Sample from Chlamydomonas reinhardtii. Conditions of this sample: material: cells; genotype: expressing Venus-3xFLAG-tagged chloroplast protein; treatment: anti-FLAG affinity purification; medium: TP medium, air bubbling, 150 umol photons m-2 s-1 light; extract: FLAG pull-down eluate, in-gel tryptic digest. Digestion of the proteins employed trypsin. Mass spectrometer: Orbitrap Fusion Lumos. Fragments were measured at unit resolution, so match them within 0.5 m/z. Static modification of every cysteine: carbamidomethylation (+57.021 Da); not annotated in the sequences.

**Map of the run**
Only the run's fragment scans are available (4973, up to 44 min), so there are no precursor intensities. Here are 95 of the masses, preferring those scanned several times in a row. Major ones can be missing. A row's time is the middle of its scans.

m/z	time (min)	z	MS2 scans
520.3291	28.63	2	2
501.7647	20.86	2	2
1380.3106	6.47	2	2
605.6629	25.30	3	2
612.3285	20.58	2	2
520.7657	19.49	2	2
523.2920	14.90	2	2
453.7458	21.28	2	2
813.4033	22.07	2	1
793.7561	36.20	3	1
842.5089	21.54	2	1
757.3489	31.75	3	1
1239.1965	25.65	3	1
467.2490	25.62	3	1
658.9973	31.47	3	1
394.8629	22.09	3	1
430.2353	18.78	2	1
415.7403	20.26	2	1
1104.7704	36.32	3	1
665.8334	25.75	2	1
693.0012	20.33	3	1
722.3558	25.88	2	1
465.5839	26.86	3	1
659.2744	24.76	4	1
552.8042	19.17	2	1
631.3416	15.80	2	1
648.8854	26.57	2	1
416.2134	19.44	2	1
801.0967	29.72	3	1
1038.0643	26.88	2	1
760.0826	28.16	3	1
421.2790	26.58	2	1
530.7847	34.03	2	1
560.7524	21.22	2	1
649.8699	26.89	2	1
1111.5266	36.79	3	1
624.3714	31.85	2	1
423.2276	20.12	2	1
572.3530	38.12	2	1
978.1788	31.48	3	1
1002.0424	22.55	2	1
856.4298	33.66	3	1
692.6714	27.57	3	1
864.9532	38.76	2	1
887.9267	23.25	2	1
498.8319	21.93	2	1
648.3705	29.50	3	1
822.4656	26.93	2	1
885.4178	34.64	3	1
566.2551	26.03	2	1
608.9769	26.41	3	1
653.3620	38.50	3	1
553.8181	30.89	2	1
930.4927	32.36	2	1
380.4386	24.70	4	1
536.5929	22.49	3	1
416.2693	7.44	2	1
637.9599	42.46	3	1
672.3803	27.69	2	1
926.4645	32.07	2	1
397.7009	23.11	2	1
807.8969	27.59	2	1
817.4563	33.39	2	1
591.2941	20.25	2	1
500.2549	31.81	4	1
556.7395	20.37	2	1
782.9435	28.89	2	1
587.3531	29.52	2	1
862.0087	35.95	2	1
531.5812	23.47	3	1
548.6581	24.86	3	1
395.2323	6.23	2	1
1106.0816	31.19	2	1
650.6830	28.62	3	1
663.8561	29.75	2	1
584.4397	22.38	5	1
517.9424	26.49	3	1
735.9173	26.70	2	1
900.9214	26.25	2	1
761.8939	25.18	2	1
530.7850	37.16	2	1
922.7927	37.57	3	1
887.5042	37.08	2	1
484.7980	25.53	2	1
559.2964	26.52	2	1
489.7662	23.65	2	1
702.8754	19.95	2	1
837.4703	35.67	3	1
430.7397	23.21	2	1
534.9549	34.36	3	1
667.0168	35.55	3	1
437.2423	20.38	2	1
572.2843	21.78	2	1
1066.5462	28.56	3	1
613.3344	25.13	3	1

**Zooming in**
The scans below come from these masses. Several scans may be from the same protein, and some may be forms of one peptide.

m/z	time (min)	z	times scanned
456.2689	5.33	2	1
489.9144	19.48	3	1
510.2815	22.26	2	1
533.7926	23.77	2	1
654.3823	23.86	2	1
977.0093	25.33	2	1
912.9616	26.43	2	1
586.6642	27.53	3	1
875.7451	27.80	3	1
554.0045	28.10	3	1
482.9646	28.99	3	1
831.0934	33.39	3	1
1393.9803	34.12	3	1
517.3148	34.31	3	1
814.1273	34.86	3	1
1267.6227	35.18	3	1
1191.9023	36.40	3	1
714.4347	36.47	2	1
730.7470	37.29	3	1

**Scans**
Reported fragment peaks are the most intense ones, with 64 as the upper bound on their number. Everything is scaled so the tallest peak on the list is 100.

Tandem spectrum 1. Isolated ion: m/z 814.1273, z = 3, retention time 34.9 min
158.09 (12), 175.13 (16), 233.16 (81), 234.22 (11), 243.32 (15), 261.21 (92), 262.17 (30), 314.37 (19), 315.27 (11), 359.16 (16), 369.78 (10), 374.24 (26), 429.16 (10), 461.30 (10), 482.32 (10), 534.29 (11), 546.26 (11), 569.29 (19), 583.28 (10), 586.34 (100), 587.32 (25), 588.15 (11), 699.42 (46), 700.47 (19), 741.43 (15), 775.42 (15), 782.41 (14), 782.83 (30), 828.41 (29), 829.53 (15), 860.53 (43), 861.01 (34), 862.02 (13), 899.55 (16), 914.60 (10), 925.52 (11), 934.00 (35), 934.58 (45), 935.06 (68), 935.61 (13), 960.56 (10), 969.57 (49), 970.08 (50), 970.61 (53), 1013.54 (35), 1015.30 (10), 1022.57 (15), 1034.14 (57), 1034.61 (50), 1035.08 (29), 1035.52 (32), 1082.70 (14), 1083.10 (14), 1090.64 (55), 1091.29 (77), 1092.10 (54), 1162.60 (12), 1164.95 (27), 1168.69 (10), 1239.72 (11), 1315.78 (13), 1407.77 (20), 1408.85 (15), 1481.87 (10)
Proposed peptide: LFLEAFGVRPALLNAELPLNSR
How sure: near certain
Source protein: RNA helicase (CHLRE_12g526850v5, A0A2K3D4J1)
Fragment ions:
158.09 12 y1-NH3+
175.13 16 y1+
233.16 81 a2+
234.22 11 ?
243.32 15 ?
261.21 92 b2+
262.17 30 y2+
314.37 19 ?
315.27 11 ?
359.16 16 y3-NH3+
369.78 10 ?
374.24 26 b3+
429.16 10 ?
461.30 10 ?
482.32 10 ?
534.29 11 ?
546.26 11 ?
569.29 19 y5-NH3+
583.28 10 ?
586.34 100 y5+
587.32 25 y5+ 13C
588.15 11 ?
699.42 46 y6+
700.47 19 y6+ 13C
741.43 15 ?
775.42 15 ?
782.41 14 ?
782.83 30 y14++
828.41 29 y7+
829.53 15 y7+ 13C
860.53 43 y16++
861.01 34 ?
862.02 13 ?
899.55 16 y8+
914.60 10 ?
925.52 11 ?
934.00 35 y17++
934.58 45 ?
935.06 68 ?
935.61 13 ?
960.56 10 y18-H2O++
969.57 49 y18++
970.08 50 ?
970.61 53 ?
1013.54 35 y9+
1015.30 10 ?
1022.57 15 ?
1034.14 57 y19++
1034.61 50 ?
1035.08 29 ?
1035.52 32 ?
1082.70 14 ?
1083.10 14 ?
1090.64 55 ?
1091.29 77 ?
1092.10 54 ?
1162.60 12 ?
1164.95 27 ?
1168.69 10 ?
1239.72 11 y11+
1315.78 13 ?
1407.77 20 y13+
1408.85 15 y13+ 13C
1481.87 10 ?

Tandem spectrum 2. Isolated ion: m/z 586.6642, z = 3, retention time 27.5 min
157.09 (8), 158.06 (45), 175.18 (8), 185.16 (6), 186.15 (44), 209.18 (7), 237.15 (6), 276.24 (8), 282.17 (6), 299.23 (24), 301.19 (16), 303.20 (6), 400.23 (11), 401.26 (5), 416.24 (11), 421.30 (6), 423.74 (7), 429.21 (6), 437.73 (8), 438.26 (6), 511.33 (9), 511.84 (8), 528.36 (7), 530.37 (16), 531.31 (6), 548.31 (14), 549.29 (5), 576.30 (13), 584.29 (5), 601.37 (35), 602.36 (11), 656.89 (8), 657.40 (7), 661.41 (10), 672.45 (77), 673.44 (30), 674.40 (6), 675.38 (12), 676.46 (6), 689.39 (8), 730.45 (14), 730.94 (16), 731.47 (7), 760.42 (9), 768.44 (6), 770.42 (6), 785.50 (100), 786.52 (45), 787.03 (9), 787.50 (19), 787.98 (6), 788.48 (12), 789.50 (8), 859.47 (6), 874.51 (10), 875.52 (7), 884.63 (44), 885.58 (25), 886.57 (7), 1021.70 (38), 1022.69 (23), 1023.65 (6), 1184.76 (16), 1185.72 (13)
Proposed peptide: NAIFKYHVLAANLGAR
How sure: near certain
Source protein: FAS1 domain-containing protein (CHLRE_09g394200v5, A0A2K3DDA0)
Fragment ions:
157.09 8 y1-H2O+
158.06 45 a2+
175.18 8 y1+
185.16 6 ?
186.15 44 b2+
209.18 7 ?
237.15 6 ?
276.24 8 ?
282.17 6 b3-NH3+
299.23 24 b3+
301.19 16 y6++
303.20 6 y3+
400.23 11 ?
401.26 5 ?
416.24 11 y4+
421.30 6 ?
423.74 7 ?
429.21 6 ?
437.73 8 b7++
438.26 6 ?
511.33 9 y10++
511.84 8 ?
528.36 7 ?
530.37 16 y5+
531.31 6 y5+ 13C
548.31 14 ?
549.29 5 ?
576.30 13 ?
584.29 5 ?
601.37 35 y6+
602.36 11 y6+ 13C
656.89 8 y12++
657.40 7 ?
661.41 10 ?
672.45 77 y7+
673.44 30 y7+ 13C
674.40 6 ?
675.38 12 ?
676.46 6 ?
689.39 8 ?
730.45 14 y13++
730.94 16 ?
731.47 7 ?
760.42 9 ?
768.44 6 ?
770.42 6 ?
785.50 100 y8+
786.52 45 y8+ 13C
787.03 9 y14++
787.50 19 ?
787.98 6 ?
788.48 12 ?
789.50 8 ?
859.47 6 ?
874.51 10 b7+
875.52 7 b7+ 13C
884.63 44 y9+
885.58 25 y9+ 13C
886.57 7 ?
1021.70 38 y10+
1022.69 23 y10+ 13C
1023.65 6 ?
1184.76 16 y11+
1185.72 13 y11+ 13C

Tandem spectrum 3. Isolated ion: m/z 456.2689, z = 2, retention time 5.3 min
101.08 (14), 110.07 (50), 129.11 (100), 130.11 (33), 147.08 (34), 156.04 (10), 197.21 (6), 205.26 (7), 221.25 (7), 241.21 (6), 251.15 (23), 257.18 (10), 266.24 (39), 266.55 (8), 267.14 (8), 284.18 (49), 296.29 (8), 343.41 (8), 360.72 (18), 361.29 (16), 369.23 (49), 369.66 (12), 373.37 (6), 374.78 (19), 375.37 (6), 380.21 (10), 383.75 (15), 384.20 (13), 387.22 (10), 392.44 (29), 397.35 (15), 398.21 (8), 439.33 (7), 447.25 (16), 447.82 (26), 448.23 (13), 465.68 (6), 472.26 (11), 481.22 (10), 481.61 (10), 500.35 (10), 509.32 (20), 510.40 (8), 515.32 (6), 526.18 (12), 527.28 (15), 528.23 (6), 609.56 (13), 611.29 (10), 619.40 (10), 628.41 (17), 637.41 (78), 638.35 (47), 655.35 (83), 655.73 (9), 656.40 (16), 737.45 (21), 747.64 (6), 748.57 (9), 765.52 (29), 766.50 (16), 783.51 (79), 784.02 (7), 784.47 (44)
Proposed peptide: KKEELHK
How sure: near certain
Source protein: Small ribosomal subunit protein uS7c (rps7, P48267)
Fragment ions:
101.08 14 a1+
110.07 50 H immonium
129.11 100 y1-H2O+
130.11 33 ?
147.08 34 y1+
156.04 10 ?
197.21 6 ?
205.26 7 ?
221.25 7 ?
241.21 6 ?
251.15 23 ?
257.18 10 b2+
266.24 39 y2-H2O+
266.55 8 ?
267.14 8 ?
284.18 49 y2+
296.29 8 ?
343.41 8 ?
360.72 18 ?
361.29 16 ?
369.23 49 b3-NH3+
369.66 12 ?
373.37 6 ?
374.78 19 ?
375.37 6 ?
380.21 10 y3-NH3+
383.75 15 ?
384.20 13 ?
387.22 10 ?
392.44 29 y6++
397.35 15 y3+
398.21 8 ?
439.33 7 ?
447.25 16 parent-H2O++
447.82 26 ?
448.23 13 ?
465.68 6 ?
472.26 11 ?
481.22 10 ?
481.61 10 ?
500.35 10 ?
509.32 20 y4-NH3+
510.40 8 y4-NH3+ 13C
515.32 6 b4+
526.18 12 y4+
527.28 15 ?
528.23 6 ?
609.56 13 ?
611.29 10 b5-NH3+
619.40 10 ?
628.41 17 b5+
637.41 78 ?
638.35 47 ?
655.35 83 y5+
655.73 9 ?
656.40 16 ?
737.45 21 a6+
747.64 6 ?
748.57 9 ?
765.52 29 b6+
766.50 16 b6+ 13C
783.51 79 y6+
784.02 7 ?
784.47 44 ?

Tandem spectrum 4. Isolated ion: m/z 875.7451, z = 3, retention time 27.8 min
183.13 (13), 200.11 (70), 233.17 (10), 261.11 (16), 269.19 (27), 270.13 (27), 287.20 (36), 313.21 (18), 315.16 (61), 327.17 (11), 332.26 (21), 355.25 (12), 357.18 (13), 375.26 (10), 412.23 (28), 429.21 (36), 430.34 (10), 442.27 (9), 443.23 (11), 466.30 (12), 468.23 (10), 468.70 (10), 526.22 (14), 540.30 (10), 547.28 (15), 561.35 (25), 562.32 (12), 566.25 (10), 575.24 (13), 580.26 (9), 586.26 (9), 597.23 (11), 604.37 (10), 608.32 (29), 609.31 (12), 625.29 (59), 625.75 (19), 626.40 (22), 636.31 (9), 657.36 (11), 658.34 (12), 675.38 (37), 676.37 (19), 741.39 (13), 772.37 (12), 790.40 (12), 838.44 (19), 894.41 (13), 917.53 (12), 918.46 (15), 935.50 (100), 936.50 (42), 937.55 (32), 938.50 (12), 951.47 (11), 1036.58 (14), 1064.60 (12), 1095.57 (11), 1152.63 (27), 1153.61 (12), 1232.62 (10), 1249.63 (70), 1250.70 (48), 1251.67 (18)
Proposed peptide: AQLPGNCPVGPDGLPGCPYNTQAGGK
How sure: near certain
Source protein: FAS1 domain-containing protein (CHLRE_09g394200v5, A0A2K3DDA0)
Fragment ions:
183.13 13 b2-NH3+
200.11 70 b2+
233.17 10 ?
261.11 16 y3+
269.19 27 ?
270.13 27 ?
287.20 36 ?
313.21 18 b3+
315.16 61 ?
327.17 11 ?
332.26 21 y4+
355.25 12 ?
357.18 13 ?
375.26 10 ?
412.23 28 ?
429.21 36 ?
430.34 10 ?
442.27 9 y5-H2O+
443.23 11 y5-NH3+
466.30 12 ?
468.23 10 ?
468.70 10 ?
526.22 14 ?
540.30 10 ?
547.28 15 ?
561.35 25 y6+
562.32 12 y6+ 13C
566.25 10 ?
575.24 13 ?
580.26 9 ?
586.26 9 ?
597.23 11 ?
604.37 10 ?
608.32 29 ?
609.31 12 ?
625.29 59 y12++
625.75 19 ?
626.40 22 ?
636.31 9 ?
657.36 11 y7-H2O+
658.34 12 y7-NH3+
675.38 37 y7+
676.37 19 y7+ 13C
741.39 13 b7+
772.37 12 ?
790.40 12 ?
838.44 19 y8+ or b8+
894.41 13 y18++ or b18++
917.53 12 y9-H2O+
918.46 15 y9-NH3+
935.50 100 y9+
936.50 42 y9+ 13C
937.55 32 ?
938.50 12 ?
951.47 11 ?
1036.58 14 ?
1064.60 12 ?
1095.57 11 y10+
1152.63 27 y11+
1153.61 12 y11+ 13C
1232.62 10 y12-NH3+
1249.63 70 y12+
1250.70 48 y12+ 13C
1251.67 18 ?

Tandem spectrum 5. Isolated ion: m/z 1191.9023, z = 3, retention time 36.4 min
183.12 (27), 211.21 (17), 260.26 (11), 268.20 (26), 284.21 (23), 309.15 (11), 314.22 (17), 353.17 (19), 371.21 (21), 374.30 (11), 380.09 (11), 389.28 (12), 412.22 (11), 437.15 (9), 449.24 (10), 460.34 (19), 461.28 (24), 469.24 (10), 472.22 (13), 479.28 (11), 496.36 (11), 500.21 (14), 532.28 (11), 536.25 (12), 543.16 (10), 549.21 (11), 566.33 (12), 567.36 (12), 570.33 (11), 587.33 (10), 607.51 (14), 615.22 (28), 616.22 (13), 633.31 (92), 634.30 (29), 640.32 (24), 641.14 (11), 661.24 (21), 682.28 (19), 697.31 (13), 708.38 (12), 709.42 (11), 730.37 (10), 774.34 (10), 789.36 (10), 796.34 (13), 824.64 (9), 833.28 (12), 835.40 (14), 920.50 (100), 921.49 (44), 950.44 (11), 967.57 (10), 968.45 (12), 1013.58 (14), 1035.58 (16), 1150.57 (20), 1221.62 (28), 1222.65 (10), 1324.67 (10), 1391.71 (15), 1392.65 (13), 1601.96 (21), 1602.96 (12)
Proposed peptide: VNGGPAGEGLDPLYPGESFDPLGLADDPDTFAELK
How sure: very likely
Source protein: Chlorophyll a-b binding protein of LHCII type I, chloroplastic (cabII-1, P14273)
Fragment ions:
183.12 27 ?
211.21 17 ?
260.26 11 y2+
268.20 26 ?
284.21 23 ?
309.15 11 ?
314.22 17 ?
353.17 19 ?
371.21 21 ?
374.30 11 ?
380.09 11 ?
389.28 12 y3+
412.22 11 ?
437.15 9 ?
449.24 10 ?
460.34 19 y4+
461.28 24 ?
469.24 10 ?
472.22 13 ?
479.28 11 b6-NH3+
496.36 11 b6+
500.21 14 ?
532.28 11 ?
536.25 12 ?
543.16 10 ?
549.21 11 ?
566.33 12 ?
567.36 12 ?
570.33 11 ?
587.33 10 ?
607.51 14 y5+
615.22 28 ?
616.22 13 ?
633.31 92 ?
634.30 29 ?
640.32 24 ?
641.14 11 ?
661.24 21 ?
682.28 19 b8+
697.31 13 ?
708.38 12 y6+
709.42 11 ?
730.37 10 ?
774.34 10 ?
789.36 10 ?
796.34 13 ?
824.64 9 ?
833.28 12 ?
835.40 14 b10-NH3+
920.50 100 y8+
921.49 44 y8+ 13C
950.44 11 b11-NH3+
967.57 10 ?
968.45 12 ?
1013.58 14 ?
1035.58 16 y9+
1150.57 20 y10+
1221.62 28 y11+
1222.65 10 y11+ 13C
1324.67 10 ?
1391.71 15 y13+
1392.65 13 y13+ 13C
1601.96 21 y15+
1602.96 12 y15+ 13C

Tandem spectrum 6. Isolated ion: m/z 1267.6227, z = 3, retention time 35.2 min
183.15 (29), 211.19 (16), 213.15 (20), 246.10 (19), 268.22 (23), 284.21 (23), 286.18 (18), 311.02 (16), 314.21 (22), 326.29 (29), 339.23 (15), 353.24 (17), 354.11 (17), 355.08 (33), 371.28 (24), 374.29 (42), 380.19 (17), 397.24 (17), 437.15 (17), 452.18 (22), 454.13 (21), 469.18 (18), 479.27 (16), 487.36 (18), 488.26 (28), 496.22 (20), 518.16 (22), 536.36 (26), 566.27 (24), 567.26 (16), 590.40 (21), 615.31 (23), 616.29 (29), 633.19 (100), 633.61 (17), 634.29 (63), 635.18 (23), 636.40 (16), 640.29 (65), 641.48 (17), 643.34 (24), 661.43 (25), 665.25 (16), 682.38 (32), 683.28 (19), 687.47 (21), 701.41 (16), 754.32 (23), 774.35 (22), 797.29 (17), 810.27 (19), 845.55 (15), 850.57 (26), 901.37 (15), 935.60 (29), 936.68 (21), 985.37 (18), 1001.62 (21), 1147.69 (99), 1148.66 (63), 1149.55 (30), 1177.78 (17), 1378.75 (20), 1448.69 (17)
Relative to scan 5, the neutral mass is about 227.16 Da heavier. Recurring here: that scan's b6+ and b8+. Shifted by that mass: that scan's y2+ to 487.36 (y4+ here), y4+ to 687.47 (y6+ here), y6+ to 935.60 (y8+ here), y8+ to 1147.69 (y10+ here), y11+ to 1448.69 (y13+ here).
Proposed peptide: VNGGPAGEGLDPLYPGESFDPLGLADDPDTFAELKVK
How sure: very likely
Source protein: Chlorophyll a-b binding protein of LHCII type I, chloroplastic (cabII-1, P14273)
Fragment ions:
183.15 29 ?
211.19 16 ?
213.15 20 ?
246.10 19 y2+
268.22 23 ?
284.21 23 ?
286.18 18 ?
311.02 16 ?
314.21 22 ?
326.29 29 ?
339.23 15 ?
353.24 17 ?
354.11 17 ?
355.08 33 ?
371.28 24 ?
374.29 42 y3+
380.19 17 ?
397.24 17 a5+
437.15 17 ?
452.18 22 ?
454.13 21 ?
469.18 18 ?
479.27 16 b6-NH3+
487.36 18 y4+
488.26 28 ?
496.22 20 b6+
518.16 22 ?
536.36 26 ?
566.27 24 ?
567.26 16 ?
590.40 21 ?
615.31 23 ?
616.29 29 ?
633.19 100 ?
633.61 17 ?
634.29 63 ?
635.18 23 ?
636.40 16 ?
640.29 65 ?
641.48 17 ?
643.34 24 ?
661.43 25 ?
665.25 16 ?
682.38 32 b8+
683.28 19 ?
687.47 21 y6+
701.41 16 ?
754.32 23 ?
774.35 22 ?
797.29 17 ?
810.27 19 ?
845.55 15 ?
850.57 26 ?
901.37 15 ?
935.60 29 y8+
936.68 21 y8+ 13C
985.37 18 ?
1001.62 21 ?
1147.69 99 y10+
1148.66 63 y10+ 13C
1149.55 30 ?
1177.78 17 ?
1378.75 20 ?
1448.69 17 y13+

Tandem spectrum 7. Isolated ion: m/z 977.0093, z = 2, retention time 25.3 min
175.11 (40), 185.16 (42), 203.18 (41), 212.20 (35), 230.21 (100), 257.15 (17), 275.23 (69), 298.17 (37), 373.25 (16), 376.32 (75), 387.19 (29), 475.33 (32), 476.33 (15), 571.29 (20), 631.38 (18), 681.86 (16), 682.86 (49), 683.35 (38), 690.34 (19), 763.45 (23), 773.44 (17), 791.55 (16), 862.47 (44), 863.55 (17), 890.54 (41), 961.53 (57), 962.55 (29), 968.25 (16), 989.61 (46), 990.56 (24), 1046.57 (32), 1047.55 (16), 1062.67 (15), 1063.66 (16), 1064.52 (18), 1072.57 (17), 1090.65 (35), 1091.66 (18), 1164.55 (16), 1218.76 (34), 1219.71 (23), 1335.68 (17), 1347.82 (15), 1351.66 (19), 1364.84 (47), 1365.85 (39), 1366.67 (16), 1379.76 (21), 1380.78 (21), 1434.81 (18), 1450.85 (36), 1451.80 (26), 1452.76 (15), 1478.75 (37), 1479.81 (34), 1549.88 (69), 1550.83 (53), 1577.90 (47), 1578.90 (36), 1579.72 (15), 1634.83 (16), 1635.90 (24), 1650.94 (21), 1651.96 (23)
Proposed peptide: TTLGTDPERFCTVVTKK
How sure: near certain
Source protein: FAS1 domain-containing protein (CHLRE_09g394200v5, A0A2K3DDA0)
Fragment ions:
175.11 40 a2+
185.16 42 b2-H2O+
203.18 41 b2+
212.20 35 ?
230.21 100 ?
257.15 17 y2-H2O+
275.23 69 y2+
298.17 37 b3-H2O+
373.25 16 b4+
376.32 75 y3+
387.19 29 ?
475.33 32 y4+
476.33 15 ?
571.29 20 b6-H2O+
631.38 18 ?
681.86 16 ?
682.86 49 y11++
683.35 38 ?
690.34 19 b12++
763.45 23 ?
773.44 17 ?
791.55 16 ?
862.47 44 ?
863.55 17 ?
890.54 41 ?
961.53 57 ?
962.55 29 ?
968.25 16 parent-H2O++
989.61 46 ?
990.56 24 ?
1046.57 32 ?
1047.55 16 ?
1062.67 15 ?
1063.66 16 ?
1064.52 18 ?
1072.57 17 ?
1090.65 35 ?
1091.66 18 ?
1164.55 16 ?
1218.76 34 ?
1219.71 23 ?
1335.68 17 ?
1347.82 15 y11-NH3+
1351.66 19 a12+
1364.84 47 y11+
1365.85 39 y11+ 13C
1366.67 16 ?
1379.76 21 b12+
1380.78 21 b12+ 13C
1434.81 18 ?
1450.85 36 ?
1451.80 26 ?
1452.76 15 ?
1478.75 37 b13+
1479.81 34 y12+
1549.88 69 ?
1550.83 53 ?
1577.90 47 b14+
1578.90 36 b14+ 13C
1579.72 15 ?
1634.83 16 ?
1635.90 24 ?
1650.94 21 ?
1651.96 23 ?

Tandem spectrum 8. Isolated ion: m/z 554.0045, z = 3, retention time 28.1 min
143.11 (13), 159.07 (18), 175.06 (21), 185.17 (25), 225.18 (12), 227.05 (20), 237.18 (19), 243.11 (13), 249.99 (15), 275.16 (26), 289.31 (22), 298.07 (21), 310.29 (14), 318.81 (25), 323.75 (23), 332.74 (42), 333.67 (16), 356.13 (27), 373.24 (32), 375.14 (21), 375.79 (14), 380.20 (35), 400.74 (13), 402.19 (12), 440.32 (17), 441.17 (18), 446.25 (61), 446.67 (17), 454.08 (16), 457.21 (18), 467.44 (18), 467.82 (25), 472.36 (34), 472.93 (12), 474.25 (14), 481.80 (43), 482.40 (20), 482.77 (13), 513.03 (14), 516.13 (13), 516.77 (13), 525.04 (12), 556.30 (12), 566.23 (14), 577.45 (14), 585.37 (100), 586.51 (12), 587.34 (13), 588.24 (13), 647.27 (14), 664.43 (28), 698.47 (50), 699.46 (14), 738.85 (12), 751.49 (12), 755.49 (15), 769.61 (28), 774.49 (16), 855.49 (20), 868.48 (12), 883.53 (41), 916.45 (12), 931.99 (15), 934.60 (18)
Proposed peptide: GRILHSINALLVPTR
How sure: near certain
Source protein: FAS1 domain-containing protein (CHLRE_09g394200v5, A0A2K3DDA0)
Fragment ions:
143.11 13 ?
159.07 18 ?
175.06 21 y1+
185.17 25 ?
225.18 12 ?
227.05 20 ?
237.18 19 ?
243.11 13 ?
249.99 15 ?
275.16 26 ?
289.31 22 b5++
298.07 21 ?
310.29 14 ?
318.81 25 ?
323.75 23 ?
332.74 42 b6++
333.67 16 ?
356.13 27 ?
373.24 32 y3+
375.14 21 ?
375.79 14 ?
380.20 35 b7-H2O++
400.74 13 ?
402.19 12 ?
440.32 17 b4+
441.17 18 ?
446.25 61 b8++
446.67 17 ?
454.08 16 ?
457.21 18 ?
467.44 18 ?
467.82 25 ?
472.36 34 y4+
472.93 12 b9-H2O++
474.25 14 ?
481.80 43 b9++
482.40 20 ?
482.77 13 ?
513.03 14 ?
516.13 13 ?
516.77 13 ?
525.04 12 ?
556.30 12 ?
566.23 14 ?
577.45 14 b5+
585.37 100 y5+
586.51 12 y5+ 13C
587.34 13 ?
588.24 13 ?
647.27 14 ?
664.43 28 b6+
698.47 50 y6+
699.46 14 y6+ 13C
738.85 12 ?
751.49 12 ?
755.49 15 ?
769.61 28 ?
774.49 16 ?
855.49 20 ?
868.48 12 ?
883.53 41 y8+
916.45 12 ?
931.99 15 ?
934.60 18 ?

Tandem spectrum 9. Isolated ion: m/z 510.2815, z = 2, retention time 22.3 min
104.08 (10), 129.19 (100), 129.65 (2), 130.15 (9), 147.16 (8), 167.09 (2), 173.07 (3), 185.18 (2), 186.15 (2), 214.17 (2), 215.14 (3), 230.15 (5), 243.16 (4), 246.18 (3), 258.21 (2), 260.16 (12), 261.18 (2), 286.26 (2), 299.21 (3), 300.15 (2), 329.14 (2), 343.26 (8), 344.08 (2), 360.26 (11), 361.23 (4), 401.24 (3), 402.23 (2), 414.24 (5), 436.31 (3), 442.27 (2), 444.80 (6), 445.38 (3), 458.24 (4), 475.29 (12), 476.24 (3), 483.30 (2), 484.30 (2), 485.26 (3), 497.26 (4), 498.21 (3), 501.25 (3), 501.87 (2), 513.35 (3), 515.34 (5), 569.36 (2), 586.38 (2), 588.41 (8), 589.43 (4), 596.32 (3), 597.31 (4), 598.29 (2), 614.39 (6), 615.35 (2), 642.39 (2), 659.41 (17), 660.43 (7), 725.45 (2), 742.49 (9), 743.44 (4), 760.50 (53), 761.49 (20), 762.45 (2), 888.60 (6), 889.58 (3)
Proposed peptide: MKTAIDNVK
How sure: near certain
Source protein: FAS1 domain-containing protein (CHLRE_09g394200v5, A0A2K3DDA0)
Fragment ions:
104.08 10 ?
129.19 100 y1-H2O+
129.65 2 ?
130.15 9 ?
147.16 8 y1+
167.09 2 ?
173.07 3 ?
185.18 2 ?
186.15 2 ?
214.17 2 ?
215.14 3 ?
230.15 5 ?
243.16 4 b2-NH3+
246.18 3 y2+
258.21 2 ?
260.16 12 b2+
261.18 2 ?
286.26 2 ?
299.21 3 ?
300.15 2 ?
329.14 2 ?
343.26 8 ?
344.08 2 ?
360.26 11 y3+
361.23 4 b3+
401.24 3 ?
402.23 2 ?
414.24 5 b4-H2O+
436.31 3 ?
442.27 2 ?
444.80 6 y8++
445.38 3 ?
458.24 4 y4-NH3+
475.29 12 y4+
476.24 3 y4+ 13C
483.30 2 ?
484.30 2 ?
485.26 3 ?
497.26 4 ?
498.21 3 ?
501.25 3 ?
501.87 2 ?
513.35 3 ?
515.34 5 ?
569.36 2 ?
586.38 2 ?
588.41 8 y5+
589.43 4 y5+ 13C
596.32 3 ?
597.31 4 ?
598.29 2 ?
614.39 6 ?
615.35 2 ?
642.39 2 ?
659.41 17 y6+
660.43 7 b6+
725.45 2 ?
742.49 9 y7-H2O+
743.44 4 ?
760.50 53 y7+
761.49 20 y7+ 13C
762.45 2 ?
888.60 6 y8+
889.58 3 y8+ 13C

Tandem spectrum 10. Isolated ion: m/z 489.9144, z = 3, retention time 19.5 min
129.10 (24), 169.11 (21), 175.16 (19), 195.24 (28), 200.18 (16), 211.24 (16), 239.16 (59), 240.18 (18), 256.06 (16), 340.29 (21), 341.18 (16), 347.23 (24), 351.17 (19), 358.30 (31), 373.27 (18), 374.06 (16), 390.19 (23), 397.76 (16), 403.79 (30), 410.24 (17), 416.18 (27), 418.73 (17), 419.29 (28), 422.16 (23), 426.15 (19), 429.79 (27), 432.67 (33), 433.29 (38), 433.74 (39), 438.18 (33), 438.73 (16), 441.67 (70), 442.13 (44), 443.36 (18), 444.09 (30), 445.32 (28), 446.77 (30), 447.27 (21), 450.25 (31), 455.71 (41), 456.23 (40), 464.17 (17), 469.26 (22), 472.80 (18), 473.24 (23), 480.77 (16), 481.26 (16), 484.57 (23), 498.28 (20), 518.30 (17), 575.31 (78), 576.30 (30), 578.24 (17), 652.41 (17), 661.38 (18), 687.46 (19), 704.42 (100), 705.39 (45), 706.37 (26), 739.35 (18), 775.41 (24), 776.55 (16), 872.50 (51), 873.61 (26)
Proposed peptide: THTKQPAEGQQSR
How sure: near certain
Source protein: Uncharacterized protein (CHLRE_06g300800v5, A8INR7)
Fragment ions:
129.10 24 ?
169.11 21 ?
175.16 19 y1+
195.24 28 ?
200.18 16 ?
211.24 16 a2+
239.16 59 b2+
240.18 18 ?
256.06 16 ?
340.29 21 b3+
341.18 16 ?
347.23 24 b6++
351.17 19 ?
358.30 31 ?
373.27 18 y3-NH3+
374.06 16 ?
390.19 23 y3+
397.76 16 ?
403.79 30 ?
410.24 17 ?
416.18 27 ?
418.73 17 ?
419.29 28 ?
422.16 23 ?
426.15 19 ?
429.79 27 ?
432.67 33 ?
433.29 38 ?
433.74 39 ?
438.18 33 ?
438.73 16 ?
441.67 70 ?
442.13 44 ?
443.36 18 ?
444.09 30 ?
445.32 28 ?
446.77 30 ?
447.27 21 b8++
450.25 31 ?
455.71 41 ?
456.23 40 ?
464.17 17 ?
469.26 22 ?
472.80 18 ?
473.24 23 ?
480.77 16 ?
481.26 16 ?
484.57 23 ?
498.28 20 ?
518.30 17 y4+
575.31 78 y5+
576.30 30 y5+ 13C
578.24 17 ?
652.41 17 ?
661.38 18 ?
687.46 19 ?
704.42 100 y6+
705.39 45 y6+ 13C
706.37 26 ?
739.35 18 ?
775.41 24 y7+
776.55 16 ?
872.50 51 y8+
873.61 26 y8+ 13C

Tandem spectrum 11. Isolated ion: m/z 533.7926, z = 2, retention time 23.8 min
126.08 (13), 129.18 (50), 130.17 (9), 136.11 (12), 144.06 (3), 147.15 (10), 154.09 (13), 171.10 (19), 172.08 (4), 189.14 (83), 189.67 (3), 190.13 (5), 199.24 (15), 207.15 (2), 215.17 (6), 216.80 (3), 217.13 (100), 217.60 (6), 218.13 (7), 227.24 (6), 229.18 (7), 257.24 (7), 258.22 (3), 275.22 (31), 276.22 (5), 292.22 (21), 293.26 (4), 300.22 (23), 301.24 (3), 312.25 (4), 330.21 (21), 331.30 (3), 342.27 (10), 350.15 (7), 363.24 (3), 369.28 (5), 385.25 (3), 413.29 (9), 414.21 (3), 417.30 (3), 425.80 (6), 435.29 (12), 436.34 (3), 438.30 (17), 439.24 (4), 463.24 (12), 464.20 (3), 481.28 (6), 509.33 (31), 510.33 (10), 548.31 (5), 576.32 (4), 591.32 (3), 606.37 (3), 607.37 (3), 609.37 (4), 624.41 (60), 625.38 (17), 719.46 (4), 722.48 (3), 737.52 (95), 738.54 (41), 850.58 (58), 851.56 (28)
Proposed peptide: SEILDAYKK
How sure: near certain
Source protein: Small ribosomal subunit protein uS7c (rps7, P48267)
Fragment ions:
126.08 13 ?
129.18 50 y1-H2O+
130.17 9 ?
136.11 12 Y immonium
144.06 3 ?
147.15 10 y1+
154.09 13 ?
171.10 19 ?
172.08 4 ?
189.14 83 a2+
189.67 3 ?
190.13 5 ?
199.24 15 b2-H2O+
207.15 2 ?
215.17 6 ?
216.80 3 ?
217.13 100 b2+
217.60 6 ?
218.13 7 ?
227.24 6 ?
229.18 7 ?
257.24 7 y2-H2O+
258.22 3 ?
275.22 31 y2+
276.22 5 ?
292.22 21 ?
293.26 4 ?
300.22 23 ?
301.24 3 ?
312.25 4 b3-H2O+
330.21 21 b3+
331.30 3 ?
342.27 10 ?
350.15 7 ?
363.24 3 ?
369.28 5 y6++
385.25 3 ?
413.29 9 ?
414.21 3 ?
417.30 3 ?
425.80 6 y7++
435.29 12 ?
436.34 3 ?
438.30 17 y3+
439.24 4 y3+ 13C
463.24 12 ?
464.20 3 ?
481.28 6 ?
509.33 31 y4+
510.33 10 y4+ 13C
548.31 5 ?
576.32 4 ?
591.32 3 ?
606.37 3 y5-H2O+
607.37 3 y5-NH3+
609.37 4 ?
624.41 60 y5+
625.38 17 y5+ 13C
719.46 4 y6-H2O+
722.48 3 ?
737.52 95 y6+
738.54 41 y6+ 13C
850.58 58 y7+
851.56 28 y7+ 13C

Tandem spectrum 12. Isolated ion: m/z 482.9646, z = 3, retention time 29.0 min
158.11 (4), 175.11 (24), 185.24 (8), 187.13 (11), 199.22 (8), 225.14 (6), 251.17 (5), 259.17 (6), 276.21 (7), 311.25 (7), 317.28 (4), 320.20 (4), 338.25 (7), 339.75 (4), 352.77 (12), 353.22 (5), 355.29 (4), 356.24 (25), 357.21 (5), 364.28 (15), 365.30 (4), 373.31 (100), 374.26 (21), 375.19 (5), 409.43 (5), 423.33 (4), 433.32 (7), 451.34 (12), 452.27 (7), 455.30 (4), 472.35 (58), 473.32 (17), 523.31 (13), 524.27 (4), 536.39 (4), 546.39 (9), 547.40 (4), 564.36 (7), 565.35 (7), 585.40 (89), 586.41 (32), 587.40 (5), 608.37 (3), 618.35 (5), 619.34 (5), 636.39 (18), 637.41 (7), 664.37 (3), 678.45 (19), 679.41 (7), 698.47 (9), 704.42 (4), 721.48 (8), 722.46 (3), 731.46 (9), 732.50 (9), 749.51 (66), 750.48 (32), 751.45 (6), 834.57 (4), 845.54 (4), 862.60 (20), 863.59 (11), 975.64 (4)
Compared with scan 8, the neutral mass is about 213.12 Da lighter. Recurring here: scan 8's y1+, y3+, y4+, y5+ and y6+. Moved by the same mass, divided by the ion's charge: scan 8's b5+ to 364.28 (b3+ here), b6+ to 451.34 (b4+ here), b8++ to 339.75 (b6++ here).
Proposed peptide: ILHSINALLVPTR
How sure: near certain
Source protein: FAS1 domain-containing protein (CHLRE_09g394200v5, A0A2K3DDA0)
Fragment ions:
158.11 4 y1-NH3+
175.11 24 y1+
185.24 8 ?
187.13 11 y3++
199.22 8 a2+
225.14 6 ?
251.17 5 ?
259.17 6 y2-NH3+
276.21 7 y2+
311.25 7 ?
317.28 4 ?
320.20 4 ?
338.25 7 ?
339.75 4 b6++
352.77 12 ?
353.22 5 ?
355.29 4 y3-H2O+
356.24 25 y3-NH3+
357.21 5 y3-NH3+ 13C
364.28 15 b3+
365.30 4 b3+ 13C
373.31 100 y3+
374.26 21 y3+ 13C
375.19 5 ?
409.43 5 ?
423.33 4 ?
433.32 7 ?
451.34 12 b4+
452.27 7 ?
455.30 4 y4-NH3+
472.35 58 y4+
473.32 17 y4+ 13C
523.31 13 ?
524.27 4 ?
536.39 4 a5+
546.39 9 b5-H2O+
547.40 4 b5-H2O+ 13C
564.36 7 b5+
565.35 7 ?
585.40 89 y5+
586.41 32 ?
587.40 5 ?
608.37 3 ?
618.35 5 ?
619.34 5 ?
636.39 18 ?
637.41 7 ?
664.37 3 ?
678.45 19 b6+
679.41 7 b6+ 13C
698.47 9 y6+
704.42 4 ?
721.48 8 ?
722.46 3 ?
731.46 9 b7-H2O+
732.50 9 ?
749.51 66 b7+
750.48 32 b7+ 13C
751.45 6 ?
834.57 4 ?
845.54 4 b8-NH3+
862.60 20 b8+
863.59 11 b8+ 13C
975.64 4 b9+

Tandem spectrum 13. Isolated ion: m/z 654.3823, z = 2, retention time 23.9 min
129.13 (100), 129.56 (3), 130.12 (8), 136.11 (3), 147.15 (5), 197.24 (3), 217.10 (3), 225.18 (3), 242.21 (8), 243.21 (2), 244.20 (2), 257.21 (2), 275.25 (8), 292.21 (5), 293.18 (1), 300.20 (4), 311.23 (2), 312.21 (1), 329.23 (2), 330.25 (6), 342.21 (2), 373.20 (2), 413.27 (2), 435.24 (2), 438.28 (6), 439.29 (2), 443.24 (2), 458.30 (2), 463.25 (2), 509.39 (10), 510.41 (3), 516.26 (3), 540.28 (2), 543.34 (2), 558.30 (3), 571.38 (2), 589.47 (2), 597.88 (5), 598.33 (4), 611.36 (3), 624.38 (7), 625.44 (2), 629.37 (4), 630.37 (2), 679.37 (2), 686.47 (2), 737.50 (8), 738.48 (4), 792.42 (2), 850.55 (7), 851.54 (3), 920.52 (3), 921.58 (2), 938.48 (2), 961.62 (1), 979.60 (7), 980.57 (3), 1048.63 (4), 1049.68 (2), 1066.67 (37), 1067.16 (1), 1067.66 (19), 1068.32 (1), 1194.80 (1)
Relative to scan 11, this peptide measures about 241.18 Da heavier. Recurring here: that scan's y1+, y2+, y3+, y4+, y5+, y6+ and y7+. Moved by the same mass: that scan's b2+ to 458.30 (b4+ here), b3+ to 571.38 (b5+ here).
Proposed peptide: LKSEILDAYKK
How sure: near certain
Source protein: Small ribosomal subunit protein uS7c (rps7, P48267)
Fragment ions:
129.13 100 y1-H2O+
129.56 3 ?
130.12 8 ?
136.11 3 Y immonium
147.15 5 y1+
197.24 3 ?
217.10 3 ?
225.18 3 b2-NH3+
242.21 8 b2+
243.21 2 ?
244.20 2 ?
257.21 2 y2-H2O+
275.25 8 y2+
292.21 5 ?
293.18 1 ?
300.20 4 ?
311.23 2 b3-H2O+
312.21 1 ?
329.23 2 b3+
330.25 6 ?
342.21 2 ?
373.20 2 ?
413.27 2 ?
435.24 2 ?
438.28 6 y3+
439.29 2 y3+ 13C
443.24 2 ?
458.30 2 b4+
463.25 2 ?
509.39 10 y4+
510.41 3 y4+ 13C
516.26 3 ?
540.28 2 ?
543.34 2 ?
558.30 3 ?
571.38 2 b5+
589.47 2 ?
597.88 5 y10++
598.33 4 ?
611.36 3 ?
624.38 7 y5+
625.44 2 y5+ 13C
629.37 4 ?
630.37 2 ?
679.37 2 ?
686.47 2 ?
737.50 8 y6+
738.48 4 y6+ 13C
792.42 2 ?
850.55 7 y7+
851.54 3 y7+ 13C
920.52 3 ?
921.58 2 ?
938.48 2 ?
961.62 1 y8-H2O+
979.60 7 y8+
980.57 3 y8+ 13C
1048.63 4 y9-H2O+
1049.68 2 ?
1066.67 37 y9+
1067.16 1 ?
1067.66 19 ?
1068.32 1 ?
1194.80 1 ?

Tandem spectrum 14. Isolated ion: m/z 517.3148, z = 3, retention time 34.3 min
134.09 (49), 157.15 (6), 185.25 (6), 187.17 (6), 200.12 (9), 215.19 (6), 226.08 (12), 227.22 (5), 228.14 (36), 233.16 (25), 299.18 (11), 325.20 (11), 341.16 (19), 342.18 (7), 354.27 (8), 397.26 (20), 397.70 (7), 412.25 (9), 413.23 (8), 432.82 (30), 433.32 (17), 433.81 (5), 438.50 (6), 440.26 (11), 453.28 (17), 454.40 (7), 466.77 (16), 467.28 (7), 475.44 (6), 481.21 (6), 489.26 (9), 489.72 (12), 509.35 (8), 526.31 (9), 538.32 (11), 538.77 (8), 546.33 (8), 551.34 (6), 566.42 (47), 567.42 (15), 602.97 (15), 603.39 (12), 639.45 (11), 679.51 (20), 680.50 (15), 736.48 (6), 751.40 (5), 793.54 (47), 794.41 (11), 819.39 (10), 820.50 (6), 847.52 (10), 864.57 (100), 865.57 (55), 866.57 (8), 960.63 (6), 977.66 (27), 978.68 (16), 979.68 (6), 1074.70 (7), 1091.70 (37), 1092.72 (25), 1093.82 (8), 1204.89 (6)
Proposed peptide: KPQVIINAINLLVD
How sure: near certain
Source protein: Small ribosomal subunit protein uS7c (rps7, P48267)
Fragment ions:
134.09 49 y1+
157.15 6 ?
185.25 6 ?
187.17 6 ?
200.12 9 ?
215.19 6 y2-H2O+
226.08 12 b2+
227.22 5 ?
228.14 36 ?
233.16 25 y2+
299.18 11 ?
325.20 11 ?
341.16 19 ?
342.18 7 ?
354.27 8 b3+
397.26 20 b7++
397.70 7 ?
412.25 9 ?
413.23 8 ?
432.82 30 b8++
433.32 17 ?
433.81 5 ?
438.50 6 ?
440.26 11 ?
453.28 17 b4+
454.40 7 ?
466.77 16 ?
467.28 7 ?
475.44 6 ?
481.21 6 ?
489.26 9 ?
489.72 12 b9++
509.35 8 ?
526.31 9 ?
538.32 11 ?
538.77 8 ?
546.33 8 b10++
551.34 6 ?
566.42 47 b5+
567.42 15 b5+ 13C
602.97 15 b11++
603.39 12 ?
639.45 11 ?
679.51 20 b6+
680.50 15 ?
736.48 6 ?
751.40 5 ?
793.54 47 b7+
794.41 11 b7+ 13C
819.39 10 ?
820.50 6 ?
847.52 10 b8-NH3+
864.57 100 b8+
865.57 55 b8+ 13C
866.57 8 ?
960.63 6 b9-NH3+
977.66 27 b9+
978.68 16 b9+ 13C
979.68 6 ?
1074.70 7 b10-NH3+
1091.70 37 b10+
1092.72 25 b10+ 13C
1093.82 8 ?
1204.89 6 b11+

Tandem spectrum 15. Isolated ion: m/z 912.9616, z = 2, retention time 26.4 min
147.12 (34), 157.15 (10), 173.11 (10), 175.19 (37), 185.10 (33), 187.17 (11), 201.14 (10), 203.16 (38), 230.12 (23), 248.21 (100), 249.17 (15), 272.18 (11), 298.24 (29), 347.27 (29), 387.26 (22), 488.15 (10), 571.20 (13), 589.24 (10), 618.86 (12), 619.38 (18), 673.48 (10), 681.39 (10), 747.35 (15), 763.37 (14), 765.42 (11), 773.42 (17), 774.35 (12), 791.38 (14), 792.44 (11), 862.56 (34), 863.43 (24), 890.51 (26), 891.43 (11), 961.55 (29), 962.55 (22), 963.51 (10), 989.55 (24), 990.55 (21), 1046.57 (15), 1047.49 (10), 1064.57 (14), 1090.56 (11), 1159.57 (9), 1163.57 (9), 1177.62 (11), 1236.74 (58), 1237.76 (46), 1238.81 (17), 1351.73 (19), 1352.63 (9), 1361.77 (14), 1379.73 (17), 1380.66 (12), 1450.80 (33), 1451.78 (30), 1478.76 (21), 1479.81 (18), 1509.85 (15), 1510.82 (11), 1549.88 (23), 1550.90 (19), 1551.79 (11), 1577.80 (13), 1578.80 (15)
Compared with scan 7, this peptide measures about 128.10 Da lighter. The peaks in common include that scan's b2+, b12+, b13+ and b14+. Shifted by that mass, divided by the ion's charge: that scan's y2+ to 147.12 (y1+ here), y3+ to 248.21 (y2+ here), y4+ to 347.27 (y3+ here), y11+ to 1236.74 (y10+ here), y11++ to 618.86 (y10++ here).
Proposed peptide: TTLGTDPERFCTVVTK
How sure: near certain
Source protein: FAS1 domain-containing protein (CHLRE_09g394200v5, A0A2K3DDA0)
Fragment ions:
147.12 34 y1+
157.15 10 ?
173.11 10 ?
175.19 37 a2+
185.10 33 b2-H2O+
187.17 11 ?
201.14 10 ?
203.16 38 b2+
230.12 23 y2-H2O+
248.21 100 y2+
249.17 15 ?
272.18 11 ?
298.24 29 b3-H2O+
347.27 29 y3+
387.26 22 ?
488.15 10 ?
571.20 13 ?
589.24 10 b6+
618.86 12 y10++
619.38 18 ?
673.48 10 ?
681.39 10 ?
747.35 15 ?
763.37 14 ?
765.42 11 ?
773.42 17 ?
774.35 12 ?
791.38 14 ?
792.44 11 ?
862.56 34 y15++
863.43 24 ?
890.51 26 ?
891.43 11 ?
961.55 29 ?
962.55 22 ?
963.51 10 ?
989.55 24 ?
990.55 21 ?
1046.57 15 ?
1047.49 10 ?
1064.57 14 ?
1090.56 11 a10+
1159.57 9 ?
1163.57 9 ?
1177.62 11 ?
1236.74 58 y10+
1237.76 46 y10+ 13C
1238.81 17 ?
1351.73 19 y11+
1352.63 9 y11+ 13C
1361.77 14 ?
1379.73 17 b12+
1380.66 12 b12+ 13C
1450.80 33 a13+
1451.78 30 ?
1478.76 21 b13+
1479.81 18 b13+ 13C
1509.85 15 y13+
1510.82 11 y13+ 13C
1549.88 23 ?
1550.90 19 ?
1551.79 11 ?
1577.80 13 b14+
1578.80 15 b14+ 13C

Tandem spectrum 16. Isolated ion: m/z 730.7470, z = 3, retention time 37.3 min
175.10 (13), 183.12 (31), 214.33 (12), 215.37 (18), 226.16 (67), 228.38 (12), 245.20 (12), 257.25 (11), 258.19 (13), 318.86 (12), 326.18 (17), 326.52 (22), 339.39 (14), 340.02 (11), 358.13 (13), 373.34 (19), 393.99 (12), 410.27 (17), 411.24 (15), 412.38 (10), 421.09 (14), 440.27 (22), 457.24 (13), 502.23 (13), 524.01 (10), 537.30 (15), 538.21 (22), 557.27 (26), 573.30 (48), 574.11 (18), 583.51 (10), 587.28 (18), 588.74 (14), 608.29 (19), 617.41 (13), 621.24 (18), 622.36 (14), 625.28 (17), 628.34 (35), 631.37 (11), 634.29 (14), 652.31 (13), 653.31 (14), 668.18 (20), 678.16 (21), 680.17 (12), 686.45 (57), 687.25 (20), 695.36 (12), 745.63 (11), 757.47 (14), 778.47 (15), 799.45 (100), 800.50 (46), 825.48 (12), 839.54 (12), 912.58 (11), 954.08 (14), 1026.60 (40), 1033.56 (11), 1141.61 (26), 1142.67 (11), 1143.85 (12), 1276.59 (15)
Proposed peptide: FAPQLAPNPLDNLLLAEVVR
How sure: near certain
Source protein: Phosphatidic acid phosphatase type 2/haloperoxidase domain-containing protein (CHLRE_13g585550v5, A0A2K3D0P7)
Fragment ions:
175.10 13 y1+
183.12 31 ?
214.33 12 ?
215.37 18 ?
226.16 67 ?
228.38 12 ?
245.20 12 ?
257.25 11 ?
258.19 13 ?
318.86 12 ?
326.18 17 ?
326.52 22 ?
339.39 14 ?
340.02 11 ?
358.13 13 ?
373.34 19 y3+
393.99 12 ?
410.27 17 ?
411.24 15 ?
412.38 10 ?
421.09 14 ?
440.27 22 ?
457.24 13 ?
502.23 13 y4+
524.01 10 ?
537.30 15 ?
538.21 22 ?
557.27 26 b5+
573.30 48 y5+
574.11 18 y5+ 13C
583.51 10 ?
587.28 18 ?
588.74 14 ?
608.29 19 ?
617.41 13 ?
621.24 18 ?
622.36 14 ?
625.28 17 ?
628.34 35 b6+
631.37 11 ?
634.29 14 ?
652.31 13 ?
653.31 14 ?
668.18 20 ?
678.16 21 ?
680.17 12 ?
686.45 57 y6+
687.25 20 y6+ 13C
695.36 12 ?
745.63 11 ?
757.47 14 ?
778.47 15 ?
799.45 100 y7+
800.50 46 y7+ 13C
825.48 12 ?
839.54 12 b8+
912.58 11 y8+
954.08 14 ?
1026.60 40 y9+
1033.56 11 ?
1141.61 26 y10+
1142.67 11 y10+ 13C
1143.85 12 ?
1276.59 15 ?

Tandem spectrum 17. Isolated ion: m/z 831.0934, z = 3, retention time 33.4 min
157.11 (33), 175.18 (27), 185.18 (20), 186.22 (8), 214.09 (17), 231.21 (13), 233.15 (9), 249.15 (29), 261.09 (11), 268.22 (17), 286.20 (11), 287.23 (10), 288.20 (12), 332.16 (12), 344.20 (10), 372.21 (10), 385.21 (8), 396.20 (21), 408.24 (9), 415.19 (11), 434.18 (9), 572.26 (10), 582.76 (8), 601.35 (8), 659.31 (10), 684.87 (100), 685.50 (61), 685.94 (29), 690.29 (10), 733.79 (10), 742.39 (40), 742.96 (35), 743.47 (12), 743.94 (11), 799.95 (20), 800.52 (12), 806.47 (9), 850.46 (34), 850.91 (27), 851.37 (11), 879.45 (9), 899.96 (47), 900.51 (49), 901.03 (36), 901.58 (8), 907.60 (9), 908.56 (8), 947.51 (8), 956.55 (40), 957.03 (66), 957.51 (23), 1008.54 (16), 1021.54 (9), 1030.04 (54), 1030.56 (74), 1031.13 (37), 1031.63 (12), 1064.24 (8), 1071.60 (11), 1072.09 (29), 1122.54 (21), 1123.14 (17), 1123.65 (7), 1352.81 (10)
Proposed peptide: ALTM[+15.9949]FLVTDDGFRTTFSGLNIR
How sure: near certain
Source protein: FAS1 domain-containing protein (CHLRE_09g394200v5, A0A2K3DDA0)
Fragment ions:
157.11 33 a2+ or y1-H2O+
175.18 27 y1+
185.18 20 b2+
186.22 8 ?
214.09 17 ?
231.21 13 ?
233.15 9 ?
249.15 29 ?
261.09 11 ?
268.22 17 b3-H2O+
286.20 11 b3+
287.23 10 ?
288.20 12 y2+
332.16 12 ?
344.20 10 ?
372.21 10 ?
385.21 8 y3-NH3+
396.20 21 ?
408.24 9 ?
415.19 11 b4-H2O+
434.18 9 ?
572.26 10 y5+
582.76 8 ?
601.35 8 ?
659.31 10 y6+
684.87 100 y12++
685.50 61 ?
685.94 29 ?
690.29 10 ?
733.79 10 ?
742.39 40 y13++ or b13++
742.96 35 ?
743.47 12 ?
743.94 11 ?
799.95 20 y14++
800.52 12 ?
806.47 9 y7+
850.46 34 y15++
850.91 27 ?
851.37 11 ?
879.45 9 ?
899.96 47 y16++
900.51 49 ?
901.03 36 ?
901.58 8 ?
907.60 9 y8+
908.56 8 ?
947.51 8 y17-H2O++
956.55 40 y17++
957.03 66 ?
957.51 23 ?
1008.54 16 y9+ or b9+
1021.54 9 ?
1030.04 54 y18++
1030.56 74 ?
1031.13 37 ?
1031.63 12 ?
1064.24 8 ?
1071.60 11 ?
1072.09 29 ?
1122.54 21 ?
1123.14 17 ?
1123.65 7 ?
1352.81 10 ?

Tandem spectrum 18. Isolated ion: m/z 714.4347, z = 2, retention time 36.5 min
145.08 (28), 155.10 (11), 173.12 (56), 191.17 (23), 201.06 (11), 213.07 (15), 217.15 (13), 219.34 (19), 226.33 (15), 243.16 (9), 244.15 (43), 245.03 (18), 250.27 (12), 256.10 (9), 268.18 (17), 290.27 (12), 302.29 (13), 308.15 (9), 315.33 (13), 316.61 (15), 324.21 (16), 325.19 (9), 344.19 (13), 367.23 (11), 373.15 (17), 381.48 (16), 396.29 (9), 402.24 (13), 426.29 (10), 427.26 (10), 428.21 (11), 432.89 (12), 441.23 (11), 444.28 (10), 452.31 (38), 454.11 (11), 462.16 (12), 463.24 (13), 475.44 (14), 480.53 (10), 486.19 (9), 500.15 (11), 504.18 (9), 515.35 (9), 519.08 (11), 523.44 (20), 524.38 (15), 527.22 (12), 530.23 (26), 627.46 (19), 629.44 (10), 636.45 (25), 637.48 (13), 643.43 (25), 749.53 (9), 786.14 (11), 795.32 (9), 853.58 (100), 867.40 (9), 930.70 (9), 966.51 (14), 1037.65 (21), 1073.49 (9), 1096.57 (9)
Proposed peptide: TAAFALPILQALAK
How sure: near certain
Source protein: DEAD box RNA helicase (CHLRE_16g683500v5, A0A2K3CUX2)
Fragment ions:
145.08 28 a2+
155.10 11 b2-H2O+
173.12 56 b2+
191.17 23 ?
201.06 11 ?
213.07 15 ?
217.15 13 ?
219.34 19 ?
226.33 15 ?
243.16 9 ?
244.15 43 b3+
245.03 18 ?
250.27 12 ?
256.10 9 ?
268.18 17 ?
290.27 12 ?
302.29 13 ?
308.15 9 ?
315.33 13 ?
316.61 15 ?
324.21 16 ?
325.19 9 ?
344.19 13 ?
367.23 11 ?
373.15 17 b4-H2O+
381.48 16 ?
396.29 9 ?
402.24 13 y4+
426.29 10 ?
427.26 10 y8++
428.21 11 ?
432.89 12 ?
441.23 11 ?
444.28 10 b5-H2O+
452.31 38 ?
454.11 11 ?
462.16 12 b5+
463.24 13 ?
475.44 14 ?
480.53 10 ?
486.19 9 ?
500.15 11 ?
504.18 9 ?
515.35 9 ?
519.08 11 ?
523.44 20 ?
524.38 15 ?
527.22 12 ?
530.23 26 y5+
627.46 19 ?
629.44 10 ?
636.45 25 ?
637.48 13 ?
643.43 25 y6+
749.53 9 ?
786.14 11 ?
795.32 9 ?
853.58 100 y8+
867.40 9 ?
930.70 9 ?
966.51 14 y9+
1037.65 21 y10+
1073.49 9 ?
1096.57 9 ?

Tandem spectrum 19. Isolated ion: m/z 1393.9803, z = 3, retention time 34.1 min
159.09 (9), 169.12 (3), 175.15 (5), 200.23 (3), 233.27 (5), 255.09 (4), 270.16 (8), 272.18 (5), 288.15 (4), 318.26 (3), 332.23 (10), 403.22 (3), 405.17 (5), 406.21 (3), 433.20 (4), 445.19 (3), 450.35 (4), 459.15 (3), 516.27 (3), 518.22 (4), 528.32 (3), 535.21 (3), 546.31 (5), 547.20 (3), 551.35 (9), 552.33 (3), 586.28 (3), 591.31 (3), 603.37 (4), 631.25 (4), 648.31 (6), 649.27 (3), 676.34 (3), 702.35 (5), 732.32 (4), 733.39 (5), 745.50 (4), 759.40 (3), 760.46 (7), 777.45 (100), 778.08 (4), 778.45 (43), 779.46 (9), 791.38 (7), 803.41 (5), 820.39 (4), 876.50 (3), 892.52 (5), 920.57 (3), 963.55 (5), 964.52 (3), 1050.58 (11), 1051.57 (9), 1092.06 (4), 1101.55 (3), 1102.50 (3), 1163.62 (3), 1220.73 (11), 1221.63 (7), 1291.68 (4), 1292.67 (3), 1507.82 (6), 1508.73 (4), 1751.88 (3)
Proposed peptide: WLGPYSENATPAYLTGEFPGDYGWDTAGLSADPETFKR
How sure: very likely
Source protein: Chlorophyll a-b binding protein of LHCII type I, chloroplastic (cabII-1, P14273)
Fragment ions:
159.09 9 W immonium
169.12 3 ?
175.15 5 y1+
200.23 3 ?
233.27 5 ?
255.09 4 ?
270.16 8 ?
272.18 5 a2+
288.15 4 ?
318.26 3 ?
332.23 10 ?
403.22 3 ?
405.17 5 ?
406.21 3 ?
433.20 4 ?
445.19 3 ?
450.35 4 y3+
459.15 3 ?
516.27 3 ?
518.22 4 ?
528.32 3 ?
535.21 3 ?
546.31 5 ?
547.20 3 ?
551.35 9 y4+
552.33 3 y4+ 13C
586.28 3 ?
591.31 3 ?
603.37 4 ?
631.25 4 ?
648.31 6 ?
649.27 3 ?
676.34 3 ?
702.35 5 ?
732.32 4 ?
733.39 5 ?
745.50 4 ?
759.40 3 y6-H2O+
760.46 7 y6-NH3+
777.45 100 y6+
778.08 4 ?
778.45 43 ?
779.46 9 ?
791.38 7 ?
803.41 5 ?
820.39 4 ?
876.50 3 ?
892.52 5 y7+
920.57 3 ?
963.55 5 y8+
964.52 3 y8+ 13C
1050.58 11 y9+
1051.57 9 y9+ 13C
1092.06 4 y20++
1101.55 3 b10-H2O+
1102.50 3 b10-NH3+
1163.62 3 y10+
1220.73 11 y11+
1221.63 7 y11+ 13C
1291.68 4 y12+
1292.67 3 y12+ 13C
1507.82 6 y14+
1508.73 4 y14+ 13C
1751.88 3 ?

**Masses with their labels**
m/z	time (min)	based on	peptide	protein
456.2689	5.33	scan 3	KKEELHK	rps7
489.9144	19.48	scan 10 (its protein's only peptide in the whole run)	THTKQPAEGQQSR	Uncharacterized protein (A8INR7) (rests on one peptide)
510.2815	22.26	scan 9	MKTAIDNVK	FAS1 domain-containing protein (A0A2K3DDA0)
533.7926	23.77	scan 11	SEILDAYKK	rps7
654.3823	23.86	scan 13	LKSEILDAYKK	rps7
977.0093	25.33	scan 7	TTLGTDPERFCTVVTKK	FAS1 domain-containing protein (A0A2K3DDA0)
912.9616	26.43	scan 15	TTLGTDPERFCTVVTK	FAS1 domain-containing protein (A0A2K3DDA0)
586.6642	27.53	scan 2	NAIFKYHVLAANLGAR	FAS1 domain-containing protein (A0A2K3DDA0)
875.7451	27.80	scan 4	AQLPGNCPVGPDGLPGCPYNTQAGGK	FAS1 domain-containing protein (A0A2K3DDA0)
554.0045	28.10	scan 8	GRILHSINALLVPTR	FAS1 domain-containing protein (A0A2K3DDA0)
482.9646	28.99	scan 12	ILHSINALLVPTR	FAS1 domain-containing protein (A0A2K3DDA0)
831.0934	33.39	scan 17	ALTM[+15.9949]FLVTDDGFRTTFSGLNIR	FAS1 domain-containing protein (A0A2K3DDA0)
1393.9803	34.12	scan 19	WLGPYSENATPAYLTGEFPGDYGWDTAGLSADPETFKR	cabII-1
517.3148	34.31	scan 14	KPQVIINAINLLVD	rps7
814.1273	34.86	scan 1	LFLEAFGVRPALLNAELPLNSR	RNA helicase (A0A2K3D4J1)
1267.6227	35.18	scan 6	VNGGPAGEGLDPLYPGESFDPLGLADDPDTFAELKVK	cabII-1
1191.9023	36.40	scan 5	VNGGPAGEGLDPLYPGESFDPLGLADDPDTFAELK	cabII-1
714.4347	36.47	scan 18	TAAFALPILQALAK	DEAD box RNA helicase (A0A2K3CUX2)
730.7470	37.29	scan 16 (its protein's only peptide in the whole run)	FAPQLAPNPLDNLLLAEVVR	Phosphatidic acid phosphatase type 2/haloperoxidase domain-containing protein (A0A2K3D0P7) (rests on one peptide)

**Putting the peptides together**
- Scans 2, 4, 7, 8, 9, 12, 15 and 17: 8 peptides of FAS1 domain-containing protein (CHLRE_09g394200v5, A0A2K3DDA0). These scans cover residues 63-101, 107-122, 125-150, 199-213 and 340-348 of its 1496 residues.
- Scans 3, 11, 13 and 14: 4 peptides of Small ribosomal subunit protein uS7c (rps7, P48267). These scans cover residues 121-131, 138-144 and 155-168 of its 168 residues.
- Scans 5, 6 and 19: 3 peptides of Chlorophyll a-b binding protein of LHCII type I, chloroplastic (cabII-1, P14273). These scans cover residues 44-81 and 164-200 of its 253 residues.